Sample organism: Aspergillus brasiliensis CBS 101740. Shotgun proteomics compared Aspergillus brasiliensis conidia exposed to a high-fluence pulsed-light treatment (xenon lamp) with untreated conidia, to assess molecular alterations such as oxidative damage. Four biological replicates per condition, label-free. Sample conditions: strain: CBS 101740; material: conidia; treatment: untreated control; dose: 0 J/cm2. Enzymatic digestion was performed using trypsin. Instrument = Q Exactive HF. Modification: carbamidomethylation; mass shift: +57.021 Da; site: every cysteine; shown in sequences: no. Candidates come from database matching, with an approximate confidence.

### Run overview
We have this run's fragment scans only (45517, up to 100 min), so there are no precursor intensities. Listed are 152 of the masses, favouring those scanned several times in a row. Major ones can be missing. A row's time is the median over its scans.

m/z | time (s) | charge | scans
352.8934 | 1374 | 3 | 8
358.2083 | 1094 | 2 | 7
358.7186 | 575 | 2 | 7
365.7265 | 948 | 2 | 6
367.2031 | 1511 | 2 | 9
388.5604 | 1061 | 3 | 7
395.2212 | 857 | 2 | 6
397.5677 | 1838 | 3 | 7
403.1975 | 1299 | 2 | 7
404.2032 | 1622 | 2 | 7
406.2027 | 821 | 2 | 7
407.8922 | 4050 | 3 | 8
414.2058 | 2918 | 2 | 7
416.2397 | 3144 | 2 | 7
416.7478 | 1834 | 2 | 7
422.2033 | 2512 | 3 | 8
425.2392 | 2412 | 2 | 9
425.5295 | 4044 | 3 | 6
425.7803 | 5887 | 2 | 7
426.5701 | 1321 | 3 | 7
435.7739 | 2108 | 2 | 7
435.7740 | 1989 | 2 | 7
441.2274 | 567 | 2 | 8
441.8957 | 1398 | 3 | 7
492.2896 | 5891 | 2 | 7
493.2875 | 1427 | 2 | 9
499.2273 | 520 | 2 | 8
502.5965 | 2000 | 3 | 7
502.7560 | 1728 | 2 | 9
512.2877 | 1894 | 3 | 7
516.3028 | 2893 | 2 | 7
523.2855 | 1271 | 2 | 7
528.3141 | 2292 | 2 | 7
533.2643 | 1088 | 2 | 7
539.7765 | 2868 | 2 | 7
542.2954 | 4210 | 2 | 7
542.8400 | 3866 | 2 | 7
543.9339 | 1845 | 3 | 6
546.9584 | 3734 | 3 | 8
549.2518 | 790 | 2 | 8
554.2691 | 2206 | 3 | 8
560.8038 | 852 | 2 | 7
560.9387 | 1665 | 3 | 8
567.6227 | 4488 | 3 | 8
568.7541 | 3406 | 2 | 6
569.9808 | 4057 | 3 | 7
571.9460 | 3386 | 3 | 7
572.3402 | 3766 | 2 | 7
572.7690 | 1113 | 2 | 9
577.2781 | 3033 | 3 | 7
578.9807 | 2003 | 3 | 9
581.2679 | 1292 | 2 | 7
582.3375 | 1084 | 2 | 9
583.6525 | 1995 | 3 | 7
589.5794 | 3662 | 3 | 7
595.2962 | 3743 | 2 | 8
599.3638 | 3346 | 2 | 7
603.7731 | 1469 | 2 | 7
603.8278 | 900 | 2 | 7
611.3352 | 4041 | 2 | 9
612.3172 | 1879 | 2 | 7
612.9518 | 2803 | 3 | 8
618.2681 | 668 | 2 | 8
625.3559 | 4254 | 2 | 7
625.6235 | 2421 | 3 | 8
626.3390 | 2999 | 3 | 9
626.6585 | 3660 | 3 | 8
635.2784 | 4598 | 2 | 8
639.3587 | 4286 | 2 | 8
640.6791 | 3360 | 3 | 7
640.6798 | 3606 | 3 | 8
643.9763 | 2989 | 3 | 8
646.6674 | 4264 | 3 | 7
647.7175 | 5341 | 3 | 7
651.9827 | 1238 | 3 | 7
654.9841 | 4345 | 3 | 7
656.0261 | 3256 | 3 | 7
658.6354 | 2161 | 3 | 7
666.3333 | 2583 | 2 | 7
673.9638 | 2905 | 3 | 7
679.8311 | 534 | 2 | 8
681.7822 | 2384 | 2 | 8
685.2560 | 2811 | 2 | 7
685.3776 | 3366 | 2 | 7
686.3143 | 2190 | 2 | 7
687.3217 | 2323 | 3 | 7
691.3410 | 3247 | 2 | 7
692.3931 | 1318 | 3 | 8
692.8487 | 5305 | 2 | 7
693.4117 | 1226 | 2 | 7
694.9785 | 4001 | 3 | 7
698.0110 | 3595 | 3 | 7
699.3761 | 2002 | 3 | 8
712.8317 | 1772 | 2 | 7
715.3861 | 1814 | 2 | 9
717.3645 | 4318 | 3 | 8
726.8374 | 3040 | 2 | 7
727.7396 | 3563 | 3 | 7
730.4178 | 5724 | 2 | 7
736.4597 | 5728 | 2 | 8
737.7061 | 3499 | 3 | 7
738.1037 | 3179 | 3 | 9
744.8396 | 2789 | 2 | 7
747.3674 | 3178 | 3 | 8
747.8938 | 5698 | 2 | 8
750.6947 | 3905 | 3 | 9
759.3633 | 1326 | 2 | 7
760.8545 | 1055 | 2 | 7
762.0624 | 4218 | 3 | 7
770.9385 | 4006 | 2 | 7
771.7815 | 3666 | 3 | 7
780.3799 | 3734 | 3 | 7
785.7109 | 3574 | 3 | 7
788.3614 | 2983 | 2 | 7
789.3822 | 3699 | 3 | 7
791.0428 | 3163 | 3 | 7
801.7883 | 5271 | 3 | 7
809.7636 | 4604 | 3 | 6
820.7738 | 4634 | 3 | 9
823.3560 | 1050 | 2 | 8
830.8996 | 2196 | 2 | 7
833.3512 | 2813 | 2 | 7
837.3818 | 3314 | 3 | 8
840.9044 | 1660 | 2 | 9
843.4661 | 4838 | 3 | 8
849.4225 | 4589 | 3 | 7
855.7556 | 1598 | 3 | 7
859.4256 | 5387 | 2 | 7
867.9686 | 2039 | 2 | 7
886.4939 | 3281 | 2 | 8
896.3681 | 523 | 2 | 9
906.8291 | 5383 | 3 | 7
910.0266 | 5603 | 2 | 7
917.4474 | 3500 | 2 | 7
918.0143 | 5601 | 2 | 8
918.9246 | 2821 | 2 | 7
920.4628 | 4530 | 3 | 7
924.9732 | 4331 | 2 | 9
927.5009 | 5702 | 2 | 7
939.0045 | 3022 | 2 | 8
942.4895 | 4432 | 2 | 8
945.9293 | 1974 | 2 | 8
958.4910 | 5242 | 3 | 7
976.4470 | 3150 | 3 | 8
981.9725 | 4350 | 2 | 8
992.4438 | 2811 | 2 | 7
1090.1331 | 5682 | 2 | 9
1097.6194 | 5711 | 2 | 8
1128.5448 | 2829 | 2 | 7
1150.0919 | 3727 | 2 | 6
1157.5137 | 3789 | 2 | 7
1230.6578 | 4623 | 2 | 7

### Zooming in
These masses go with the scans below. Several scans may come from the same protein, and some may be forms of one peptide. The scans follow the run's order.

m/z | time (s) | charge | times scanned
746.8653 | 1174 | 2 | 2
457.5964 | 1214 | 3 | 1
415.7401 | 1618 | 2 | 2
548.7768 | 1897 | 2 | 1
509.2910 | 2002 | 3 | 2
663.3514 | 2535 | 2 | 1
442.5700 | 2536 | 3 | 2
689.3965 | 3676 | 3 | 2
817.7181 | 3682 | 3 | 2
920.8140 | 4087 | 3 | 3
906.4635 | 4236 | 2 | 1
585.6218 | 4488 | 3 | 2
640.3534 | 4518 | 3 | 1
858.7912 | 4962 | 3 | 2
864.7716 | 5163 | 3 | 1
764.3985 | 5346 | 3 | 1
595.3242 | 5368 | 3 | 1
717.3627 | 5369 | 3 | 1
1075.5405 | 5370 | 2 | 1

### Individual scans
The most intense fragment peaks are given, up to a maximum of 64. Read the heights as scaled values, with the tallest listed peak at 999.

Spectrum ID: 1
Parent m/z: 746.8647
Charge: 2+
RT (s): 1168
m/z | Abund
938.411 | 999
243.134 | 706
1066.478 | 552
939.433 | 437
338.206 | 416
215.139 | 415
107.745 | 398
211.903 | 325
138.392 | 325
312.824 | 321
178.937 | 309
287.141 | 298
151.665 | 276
Peak identities: 938.41 y10; 1066.48 y11 +Q; 243.13 b2 +EI; 338.21 b3-H2O; 215.14 a2
Best hit: EILAQGTGSSEASSR
Confidence in the match: toss-up
From: DM2 domain-containing protein (ASPBRDRAFT_155725, A0A1L9UG55), if the peptide is right

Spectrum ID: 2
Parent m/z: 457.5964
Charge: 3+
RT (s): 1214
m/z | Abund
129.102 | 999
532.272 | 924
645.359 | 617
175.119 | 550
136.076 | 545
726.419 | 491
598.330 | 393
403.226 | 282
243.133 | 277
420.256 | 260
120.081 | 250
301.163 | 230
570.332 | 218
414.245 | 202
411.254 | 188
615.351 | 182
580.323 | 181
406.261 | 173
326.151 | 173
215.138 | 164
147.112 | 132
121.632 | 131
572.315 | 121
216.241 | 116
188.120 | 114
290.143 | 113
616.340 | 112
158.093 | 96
Peak identities: 175.12 y1 +R; 290.14 y2 +D; 403.23 y3 +I; 532.27 y4 +E; 645.36 y5 +I; 301.16 b3 +SGR; 414.25 b4 +L; 598.33 b6 +PS; 726.42 b7 +K; 420.26 b8^2 +I; 158.09 y1-NH3; 580.32 b6-H2O; 411.25 b8-H2O^2; 570.33 a6; 215.14 int(IE-CO); 243.13 int(IE)
Best hit: SGRLPSKIEIDR
Confidence in the match: near certain
From: FAD/NAD(P)-binding domain-containing protein (ASPBRDRAFT_30847, A0A1L9UHM4)

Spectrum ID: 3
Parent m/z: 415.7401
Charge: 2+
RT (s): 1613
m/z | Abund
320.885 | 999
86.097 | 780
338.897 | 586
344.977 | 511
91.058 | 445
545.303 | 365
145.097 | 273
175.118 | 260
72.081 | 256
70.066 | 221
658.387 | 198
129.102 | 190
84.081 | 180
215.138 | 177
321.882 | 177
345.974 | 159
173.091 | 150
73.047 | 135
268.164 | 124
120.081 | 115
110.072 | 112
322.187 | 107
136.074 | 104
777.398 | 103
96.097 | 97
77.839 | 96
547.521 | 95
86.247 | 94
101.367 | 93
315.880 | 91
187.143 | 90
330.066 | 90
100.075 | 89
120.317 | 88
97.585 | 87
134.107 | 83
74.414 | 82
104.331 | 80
Peak identities: 175.12 y1 +R; 545.30 y5; 658.39 y6 +L; 173.09 b2 +AT; 268.16 b3-H2O; 145.10 a2; 86.10 imm L/I
Best hit: ATLEGLAR
Confidence in the match: toss-up
From: FAD/NAD(P)-binding domain-containing protein (ASPBRDRAFT_30847, A0A1L9UHM4), if the peptide is right

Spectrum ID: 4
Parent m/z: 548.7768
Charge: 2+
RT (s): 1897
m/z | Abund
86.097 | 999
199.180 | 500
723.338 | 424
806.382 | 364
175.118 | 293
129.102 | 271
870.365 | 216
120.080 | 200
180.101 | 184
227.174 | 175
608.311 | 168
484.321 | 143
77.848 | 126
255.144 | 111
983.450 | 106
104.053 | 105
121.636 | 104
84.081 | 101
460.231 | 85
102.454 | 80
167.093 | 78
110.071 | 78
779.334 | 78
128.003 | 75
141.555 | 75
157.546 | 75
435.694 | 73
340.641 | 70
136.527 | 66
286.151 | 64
Peak identities: 175.12 y1 +R; 608.31 y5; 723.34 y6 +D; 870.37 y7 +M(ox); 435.69 y7^2; 983.45 y8 +L; 227.17 b2 +IL; 286.15 y2-NH3; 199.18 a2; 86.10 imm L/I; 104.05 imm M; 120.08 imm F
Best hit: ILM(ox)DSAFQR
Confidence in the match: near certain
From: cAMP-dependent protein kinase regulatory subunit (ASPBRDRAFT_43348, A0A1L9UJU7)

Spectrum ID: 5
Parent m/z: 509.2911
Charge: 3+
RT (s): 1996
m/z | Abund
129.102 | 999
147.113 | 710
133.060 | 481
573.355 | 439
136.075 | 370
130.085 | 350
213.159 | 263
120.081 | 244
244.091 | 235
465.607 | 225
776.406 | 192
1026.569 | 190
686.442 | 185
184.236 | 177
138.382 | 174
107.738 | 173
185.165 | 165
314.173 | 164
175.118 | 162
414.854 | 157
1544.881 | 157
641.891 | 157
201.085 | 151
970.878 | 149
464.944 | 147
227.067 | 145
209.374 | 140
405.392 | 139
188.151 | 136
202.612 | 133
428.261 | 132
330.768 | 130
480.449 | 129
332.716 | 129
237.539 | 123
Peak identities: 147.11 y1 +K; 573.36 y5; 686.44 y6 +I; 1026.57 y9 +PNE; 641.89 y11^2 +KK; 428.26 y11^3; 244.09 b2 +DQ; 129.10 y1-H2O; 130.09 y1-NH3; 227.07 b2-NH3
Best hit: DQKKPNEIAELIK
Confidence in the match: very likely
From: DM2 domain-containing protein (ASPBRDRAFT_155725, A0A1L9UG55)

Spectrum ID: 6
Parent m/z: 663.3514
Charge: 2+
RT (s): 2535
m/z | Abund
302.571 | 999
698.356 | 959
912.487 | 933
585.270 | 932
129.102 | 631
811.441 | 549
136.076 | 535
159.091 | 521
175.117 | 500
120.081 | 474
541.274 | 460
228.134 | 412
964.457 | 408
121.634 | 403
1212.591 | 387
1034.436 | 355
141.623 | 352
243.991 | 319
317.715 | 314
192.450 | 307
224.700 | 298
Peak identities: 175.12 y1 +R; 585.27 y5; 698.36 y6 +I; 811.44 y7 +I; 912.49 y8 +T; 1212.59 y10 +NW; 228.13 b2 +IN; 541.27 y9-NH3^2; 159.09 imm W
Best hit: INWTIIGHSER
Confidence in the match: near certain
From: Triosephosphate isomerase (ASPBRDRAFT_165916, A0A1L9UZR2)

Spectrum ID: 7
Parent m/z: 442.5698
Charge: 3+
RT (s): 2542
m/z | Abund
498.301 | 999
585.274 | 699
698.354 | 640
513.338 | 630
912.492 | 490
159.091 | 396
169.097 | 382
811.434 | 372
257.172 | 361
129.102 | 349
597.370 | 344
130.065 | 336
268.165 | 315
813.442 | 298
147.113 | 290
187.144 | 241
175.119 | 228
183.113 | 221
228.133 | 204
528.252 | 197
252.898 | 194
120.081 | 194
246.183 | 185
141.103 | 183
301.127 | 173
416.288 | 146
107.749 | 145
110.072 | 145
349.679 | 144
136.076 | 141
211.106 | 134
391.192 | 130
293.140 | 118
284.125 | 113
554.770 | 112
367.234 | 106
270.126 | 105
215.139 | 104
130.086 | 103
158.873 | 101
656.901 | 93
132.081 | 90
The same neutral mass as scan 6, at another charge and at about the same time. Shared peaks include scan 6's b2, y1, y5, y6, y7 and y8.
Peak identities: 175.12 y1 +R; 391.19 y3 +SE; 528.25 y4 +H; 585.27 y5 +G; 293.14 y5^2; 698.35 y6 +I; 349.68 y6^2; 811.43 y7 +I; 912.49 y8 +T; 228.13 b2 +IN; 211.11 b2-NH3; 110.07 imm H; 159.09 imm W
Best hit: INWTIIGHSER
Confidence in the match: near certain
From: Triosephosphate isomerase (ASPBRDRAFT_165916, A0A1L9UZR2)
Another precursor seems to contribute: IRLDVTDPAVVK (3+), giving 147.11 y1; 246.18 y2; 416.29 y4; 498.30 b4; 513.34 y5; 597.37 b5; 813.44 b7

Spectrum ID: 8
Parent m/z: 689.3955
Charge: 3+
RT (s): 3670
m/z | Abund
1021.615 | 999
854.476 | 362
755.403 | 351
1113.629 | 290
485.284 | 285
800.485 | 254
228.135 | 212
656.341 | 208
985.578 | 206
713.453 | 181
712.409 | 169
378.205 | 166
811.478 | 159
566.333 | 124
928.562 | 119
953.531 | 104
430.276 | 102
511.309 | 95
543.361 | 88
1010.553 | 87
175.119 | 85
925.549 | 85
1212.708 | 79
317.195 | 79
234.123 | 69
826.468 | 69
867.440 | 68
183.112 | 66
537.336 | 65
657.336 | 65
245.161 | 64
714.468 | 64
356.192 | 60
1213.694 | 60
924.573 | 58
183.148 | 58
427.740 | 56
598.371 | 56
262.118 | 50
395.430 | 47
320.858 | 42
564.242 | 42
Peak identities: 175.12 y1 +R; 317.20 y3 +AA; 430.28 y4 +I; 543.36 y5 +I; 713.45 y7 +GL; 800.49 y8 +S; 928.56 y9 +Q; 985.58 y10 +G; 1113.63 y12 +GA; 1212.71 y13 +V; 656.34 b6; 755.40 b7 +V; 378.21 b7^2; 854.48 b8 +V; 427.74 b8^2; 953.53 b9 +V; 1010.55 b10 +G; 925.55 a9
Best hit: DRSPTVVVVGAGQSGLIIAAR
Confidence in the match: near certain
From: FAD/NAD(P)-binding domain-containing protein (ASPBRDRAFT_30847, A0A1L9UHM4)
Another precursor seems to contribute: AGVQPLVNLPGVGR (2+), giving 228.14 b3; 356.19 b4; 485.28 y5; 566.33 b6; 712.41 y7; 811.48 y8; 1021.62 y10

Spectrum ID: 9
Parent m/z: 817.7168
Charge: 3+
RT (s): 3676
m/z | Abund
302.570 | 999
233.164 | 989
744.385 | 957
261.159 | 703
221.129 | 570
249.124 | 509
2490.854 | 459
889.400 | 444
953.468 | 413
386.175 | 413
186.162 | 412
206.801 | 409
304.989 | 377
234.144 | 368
Peak identities: 234.14 y2 +SK; 744.39 y7; 889.40 y16^2; 261.16 b2 +IF; 233.16 a2; 221.13 int(FT-CO); 249.12 int(FT)
Best hit: IFTFYTTM(ox)EGFVDHPEAVNSK as its M+2 isotope
Confidence in the match: toss-up
From: FAD/NAD(P)-binding domain-containing protein (ASPBRDRAFT_30847, A0A1L9UHM4), if the peptide is right

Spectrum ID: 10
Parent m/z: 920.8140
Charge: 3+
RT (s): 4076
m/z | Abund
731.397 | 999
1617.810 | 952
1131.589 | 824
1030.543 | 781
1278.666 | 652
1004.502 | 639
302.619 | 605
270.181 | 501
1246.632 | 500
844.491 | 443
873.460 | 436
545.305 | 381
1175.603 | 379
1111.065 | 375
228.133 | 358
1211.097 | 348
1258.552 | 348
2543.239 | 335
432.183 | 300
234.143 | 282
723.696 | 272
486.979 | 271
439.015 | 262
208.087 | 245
Peak identities: 545.31 y4; 731.40 y6 +SV; 844.49 y7 +I; 1030.54 y9 +GE; 1131.59 y10 +T; 1278.67 y11 +F; 1617.81 y15; 873.46 y16^2 +K; 1004.50 y18^2 +FD; 1111.07 y20^2 +NV; 270.18 b3 +IGV; 228.13 int(GVA)
Best hit: IGVAAQNVFDKPNGAFTGEISVEQLR
Confidence in the match: very likely
From: Triosephosphate isomerase (ASPBRDRAFT_165916, A0A1L9UZR2)

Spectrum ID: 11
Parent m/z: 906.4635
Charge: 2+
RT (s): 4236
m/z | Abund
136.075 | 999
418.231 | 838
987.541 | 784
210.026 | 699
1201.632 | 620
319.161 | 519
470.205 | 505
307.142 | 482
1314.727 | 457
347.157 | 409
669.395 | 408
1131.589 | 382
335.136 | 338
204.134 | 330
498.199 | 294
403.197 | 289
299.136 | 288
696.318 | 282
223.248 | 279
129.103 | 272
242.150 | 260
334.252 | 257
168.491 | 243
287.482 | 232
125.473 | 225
Peak identities: 204.13 y2 +GK; 319.16 y3 +D; 418.23 y4 +V; 987.54 y10; 1201.63 y12 +DV; 1314.73 y13 +I; 335.14 b4; 498.20 b5 +Y; 129.10 y1-H2O; 307.14 a4; 470.21 a5; 242.15 int(QL); 136.08 imm Y
Best hit: GGGYYIDVGASQLIVDGK
Confidence in the match: very likely
From: FAD/NAD(P)-binding domain-containing protein (ASPBRDRAFT_30847, A0A1L9UHM4)

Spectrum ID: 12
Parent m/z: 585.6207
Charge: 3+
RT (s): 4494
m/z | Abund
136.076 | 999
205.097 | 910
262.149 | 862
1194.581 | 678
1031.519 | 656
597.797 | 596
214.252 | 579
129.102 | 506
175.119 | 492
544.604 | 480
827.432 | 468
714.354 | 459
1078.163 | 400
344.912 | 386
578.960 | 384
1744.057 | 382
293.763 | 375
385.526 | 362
Peak identities: 175.12 y1 +R; 262.15 y2 +S; 714.35 y6; 827.43 y7 +L; 1031.52 y9 +GF; 1194.58 y10 +Y; 597.80 y10^2; 205.10 b2 +FG; 136.08 imm Y
Best hit: FGEAGVYGFLSHLDSR
Confidence in the match: very likely
From: Stress response protein Rds1 (ASPBRDRAFT_237071, A0A1L9V084)

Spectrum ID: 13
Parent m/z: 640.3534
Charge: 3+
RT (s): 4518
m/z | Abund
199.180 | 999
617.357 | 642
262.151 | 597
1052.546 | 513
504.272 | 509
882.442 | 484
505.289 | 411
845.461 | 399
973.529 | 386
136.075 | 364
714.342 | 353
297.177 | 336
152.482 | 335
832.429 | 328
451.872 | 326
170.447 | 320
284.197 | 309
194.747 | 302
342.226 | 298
Peak identities: 262.15 y2 +SR; 504.27 y4 +LE; 617.36 y5 +L; 973.53 y8 +EVQ; 714.34 b6-H2O
Best hit: LDDKLM(ox)LVEVQLLESR as its M+2 isotope
Confidence in the match: very likely
From: DM2 domain-containing protein (ASPBRDRAFT_155725, A0A1L9UG55)

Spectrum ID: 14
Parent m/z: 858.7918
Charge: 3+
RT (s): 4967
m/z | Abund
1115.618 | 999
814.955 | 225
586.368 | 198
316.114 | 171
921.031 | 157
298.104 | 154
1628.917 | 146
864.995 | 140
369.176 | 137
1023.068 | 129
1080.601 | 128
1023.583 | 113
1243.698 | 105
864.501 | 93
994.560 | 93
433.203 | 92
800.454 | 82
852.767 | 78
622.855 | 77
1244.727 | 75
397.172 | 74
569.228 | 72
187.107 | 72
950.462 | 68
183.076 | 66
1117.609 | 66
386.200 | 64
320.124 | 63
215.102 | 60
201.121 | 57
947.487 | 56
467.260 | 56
Peak identities: 586.37 y5; 800.45 y7 +VD; 1115.62 y10 +PAF; 1243.70 y11 +K; 1628.92 y16; 814.96 y16^2; 864.50 y17^2 +V; 921.03 y18^2 +L; 994.56 y19^2 +F; 1023.07 y20^2 +G; 1080.60 y21^2 +D; 316.11 b3 +EAD; 183.08 b2-H2O; 298.10 b3-H2O; 397.17 b4-H2O; 569.23 b6-H2O; 187.11 int(DV-CO); 201.12 int(SL); 215.10 int(DV); 320.12 int(DGF); 433.20 int(DGFL)
Best hit: EADVDGFLVGGASLKPAFVDIINAR
Confidence in the match: very likely
From: Triosephosphate isomerase (ASPBRDRAFT_165916, A0A1L9UZR2)

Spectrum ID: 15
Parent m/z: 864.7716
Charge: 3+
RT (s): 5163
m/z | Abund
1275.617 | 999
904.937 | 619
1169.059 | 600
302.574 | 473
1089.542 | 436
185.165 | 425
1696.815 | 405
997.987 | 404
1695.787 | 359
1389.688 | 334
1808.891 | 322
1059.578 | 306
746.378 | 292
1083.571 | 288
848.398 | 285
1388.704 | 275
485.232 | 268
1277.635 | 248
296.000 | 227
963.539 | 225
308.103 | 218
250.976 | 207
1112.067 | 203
Peak identities: 746.38 y6; 1089.54 y9 +TLE; 1275.62 y11 +GE; 1388.70 y12 +I; 1695.79 y14 +FC; 848.40 y14^2; 1808.89 y15 +I; 904.94 y15^2; 997.99 y17^2 +SV; 1169.06 y21^2; 485.23 b6; 308.10 int(FC)
Best hit: AAIDGGLSVIFCIGETLEEREANK
Confidence in the match: very likely
From: Triosephosphate isomerase (ASPBRDRAFT_165916, A0A1L9UZR2)

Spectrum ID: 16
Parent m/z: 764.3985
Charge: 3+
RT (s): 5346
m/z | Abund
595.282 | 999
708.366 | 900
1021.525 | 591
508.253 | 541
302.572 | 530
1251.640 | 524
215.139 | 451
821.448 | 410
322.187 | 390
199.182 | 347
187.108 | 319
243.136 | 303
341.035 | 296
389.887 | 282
Peak identities: 322.19 y2 +FR; 508.25 y4 +GE; 595.28 y5 +S; 708.37 y6 +L; 821.45 y7 +L; 1021.53 y9 +AE; 1251.64 y11 +TE; 243.14 b2 +EL; 215.14 a2
Best hit: ELADLGATAVVTEAELLSGEFR
Confidence in the match: very likely
From: enoyl-[acyl-carrier-protein] reductase (ASPBRDRAFT_28319, A0A1L9UUG7)

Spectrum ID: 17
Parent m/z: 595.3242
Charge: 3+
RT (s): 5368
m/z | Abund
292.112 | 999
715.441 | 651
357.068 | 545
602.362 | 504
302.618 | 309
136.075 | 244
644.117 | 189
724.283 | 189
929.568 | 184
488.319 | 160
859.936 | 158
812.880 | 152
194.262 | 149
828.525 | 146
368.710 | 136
Peak identities: 488.32 y4; 602.36 y5 +N; 715.44 y6 +I; 828.53 y7 +L; 929.57 y8 +T; 724.28 b6-H2O; 136.08 imm Y
Best hit: QTYYDALTLINSLLR
Confidence in the match: very likely
From: DM2 domain-containing protein (ASPBRDRAFT_155725, A0A1L9UG55)

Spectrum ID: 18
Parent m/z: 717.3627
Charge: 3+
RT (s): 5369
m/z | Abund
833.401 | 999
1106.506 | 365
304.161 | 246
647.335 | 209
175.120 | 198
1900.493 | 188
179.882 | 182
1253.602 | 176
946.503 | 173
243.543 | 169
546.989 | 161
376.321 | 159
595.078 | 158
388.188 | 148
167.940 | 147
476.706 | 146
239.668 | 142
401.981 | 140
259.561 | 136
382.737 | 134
Peak identities: 175.12 y1 +R; 304.16 y2 +E; 647.34 y5 +TLE; 833.40 y7 +GE; 946.50 y8 +I; 1106.51 y9 +C; 1253.60 y10 +F
Best hit: AAIDGGLSVIFCIGETLEER
Confidence in the match: very likely
From: Triosephosphate isomerase (ASPBRDRAFT_165916, A0A1L9UZR2)

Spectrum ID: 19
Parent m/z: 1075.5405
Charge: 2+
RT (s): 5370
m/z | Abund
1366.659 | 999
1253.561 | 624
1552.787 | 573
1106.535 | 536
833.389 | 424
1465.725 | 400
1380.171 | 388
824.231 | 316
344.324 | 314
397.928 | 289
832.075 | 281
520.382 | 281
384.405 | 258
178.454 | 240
Against scan 15, this peptide measures about 442.23 Da lighter. Moved by the same mass: scan 15's y11 to 833.39 (y7 here), y14 to 1253.56 (y10 here), y15 to 1366.66 (y11 here).
Peak identities: 833.39 y7; 1106.54 y9 +CI; 1253.56 y10 +F; 1366.66 y11 +I; 1465.73 y12 +V; 1552.79 y13 +S
Best hit: AAIDGGLSVIFCIGETLEER
Confidence in the match: very likely
From: Triosephosphate isomerase (ASPBRDRAFT_165916, A0A1L9UZR2)

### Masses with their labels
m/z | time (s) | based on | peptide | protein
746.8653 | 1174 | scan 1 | EILAQGTGSSEASSR (uncertain) | DM2 domain-containing protein (A0A1L9UG55), if the peptide is right
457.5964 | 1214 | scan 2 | SGRLPSKIEIDR | FAD/NAD(P)-binding domain-containing protein (A0A1L9UHM4)
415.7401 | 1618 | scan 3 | ATLEGLAR (uncertain) | FAD/NAD(P)-binding domain-containing protein (A0A1L9UHM4), if the peptide is right
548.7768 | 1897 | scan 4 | ILM(ox)DSAFQR | cAMP-dependent protein kinase regulatory subunit (A0A1L9UJU7)
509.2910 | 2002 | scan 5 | DQKKPNEIAELIK | DM2 domain-containing protein (A0A1L9UG55)
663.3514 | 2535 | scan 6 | INWTIIGHSER | Triosephosphate isomerase (A0A1L9UZR2)
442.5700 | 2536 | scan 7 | INWTIIGHSER | Triosephosphate isomerase (A0A1L9UZR2)
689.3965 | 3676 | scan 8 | DRSPTVVVVGAGQSGLIIAAR | FAD/NAD(P)-binding domain-containing protein (A0A1L9UHM4)
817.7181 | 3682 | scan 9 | IFTFYTTM(ox)EGFVDHPEAVNSK as its M+2 isotope (uncertain) | FAD/NAD(P)-binding domain-containing protein (A0A1L9UHM4), if the peptide is right
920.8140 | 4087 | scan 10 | IGVAAQNVFDKPNGAFTGEISVEQLR | Triosephosphate isomerase (A0A1L9UZR2)
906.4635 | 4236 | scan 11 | GGGYYIDVGASQLIVDGK | FAD/NAD(P)-binding domain-containing protein (A0A1L9UHM4)
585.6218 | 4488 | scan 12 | FGEAGVYGFLSHLDSR | Stress response protein Rds1 (A0A1L9V084)
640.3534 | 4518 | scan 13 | LDDKLM(ox)LVEVQLLESR as its M+2 isotope | DM2 domain-containing protein (A0A1L9UG55)
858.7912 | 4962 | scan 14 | EADVDGFLVGGASLKPAFVDIINAR | Triosephosphate isomerase (A0A1L9UZR2)
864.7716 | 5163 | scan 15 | AAIDGGLSVIFCIGETLEEREANK | Triosephosphate isomerase (A0A1L9UZR2)
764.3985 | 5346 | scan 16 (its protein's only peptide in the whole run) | ELADLGATAVVTEAELLSGEFR | enoyl-[acyl-carrier-protein] reductase (A0A1L9UUG7) (rests on one peptide)
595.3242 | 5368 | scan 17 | QTYYDALTLINSLLR | DM2 domain-containing protein (A0A1L9UG55)
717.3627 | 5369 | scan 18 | AAIDGGLSVIFCIGETLEER | Triosephosphate isomerase (A0A1L9UZR2)
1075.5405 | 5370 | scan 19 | AAIDGGLSVIFCIGETLEER | Triosephosphate isomerase (A0A1L9UZR2)

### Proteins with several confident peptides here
- Scans 2, 8 and 11: 3 peptides of FAD/NAD(P)-binding domain-containing protein (ASPBRDRAFT_30847, A0A1L9UHM4). These scans cover residues 87-98, 195-215 and 488-505 of its 615 residues. Scans 3 and 9 may belong here too.
- Scans 5, 13 and 17: 3 peptides of DM2 domain-containing protein (ASPBRDRAFT_155725, A0A1L9UG55). These scans cover residues 60-72, 142-156 and 161-176 of its 986 residues. Scan 1 may belong here too.
- Scans 6, 7, 10, 14, 15, 18 and 19: 5 peptides of Triosephosphate isomerase (ASPBRDRAFT_165916, A0A1L9UZR2). These scans cover residues 58-83, 87-97, 114-137 and 224-248 of its 249 residues.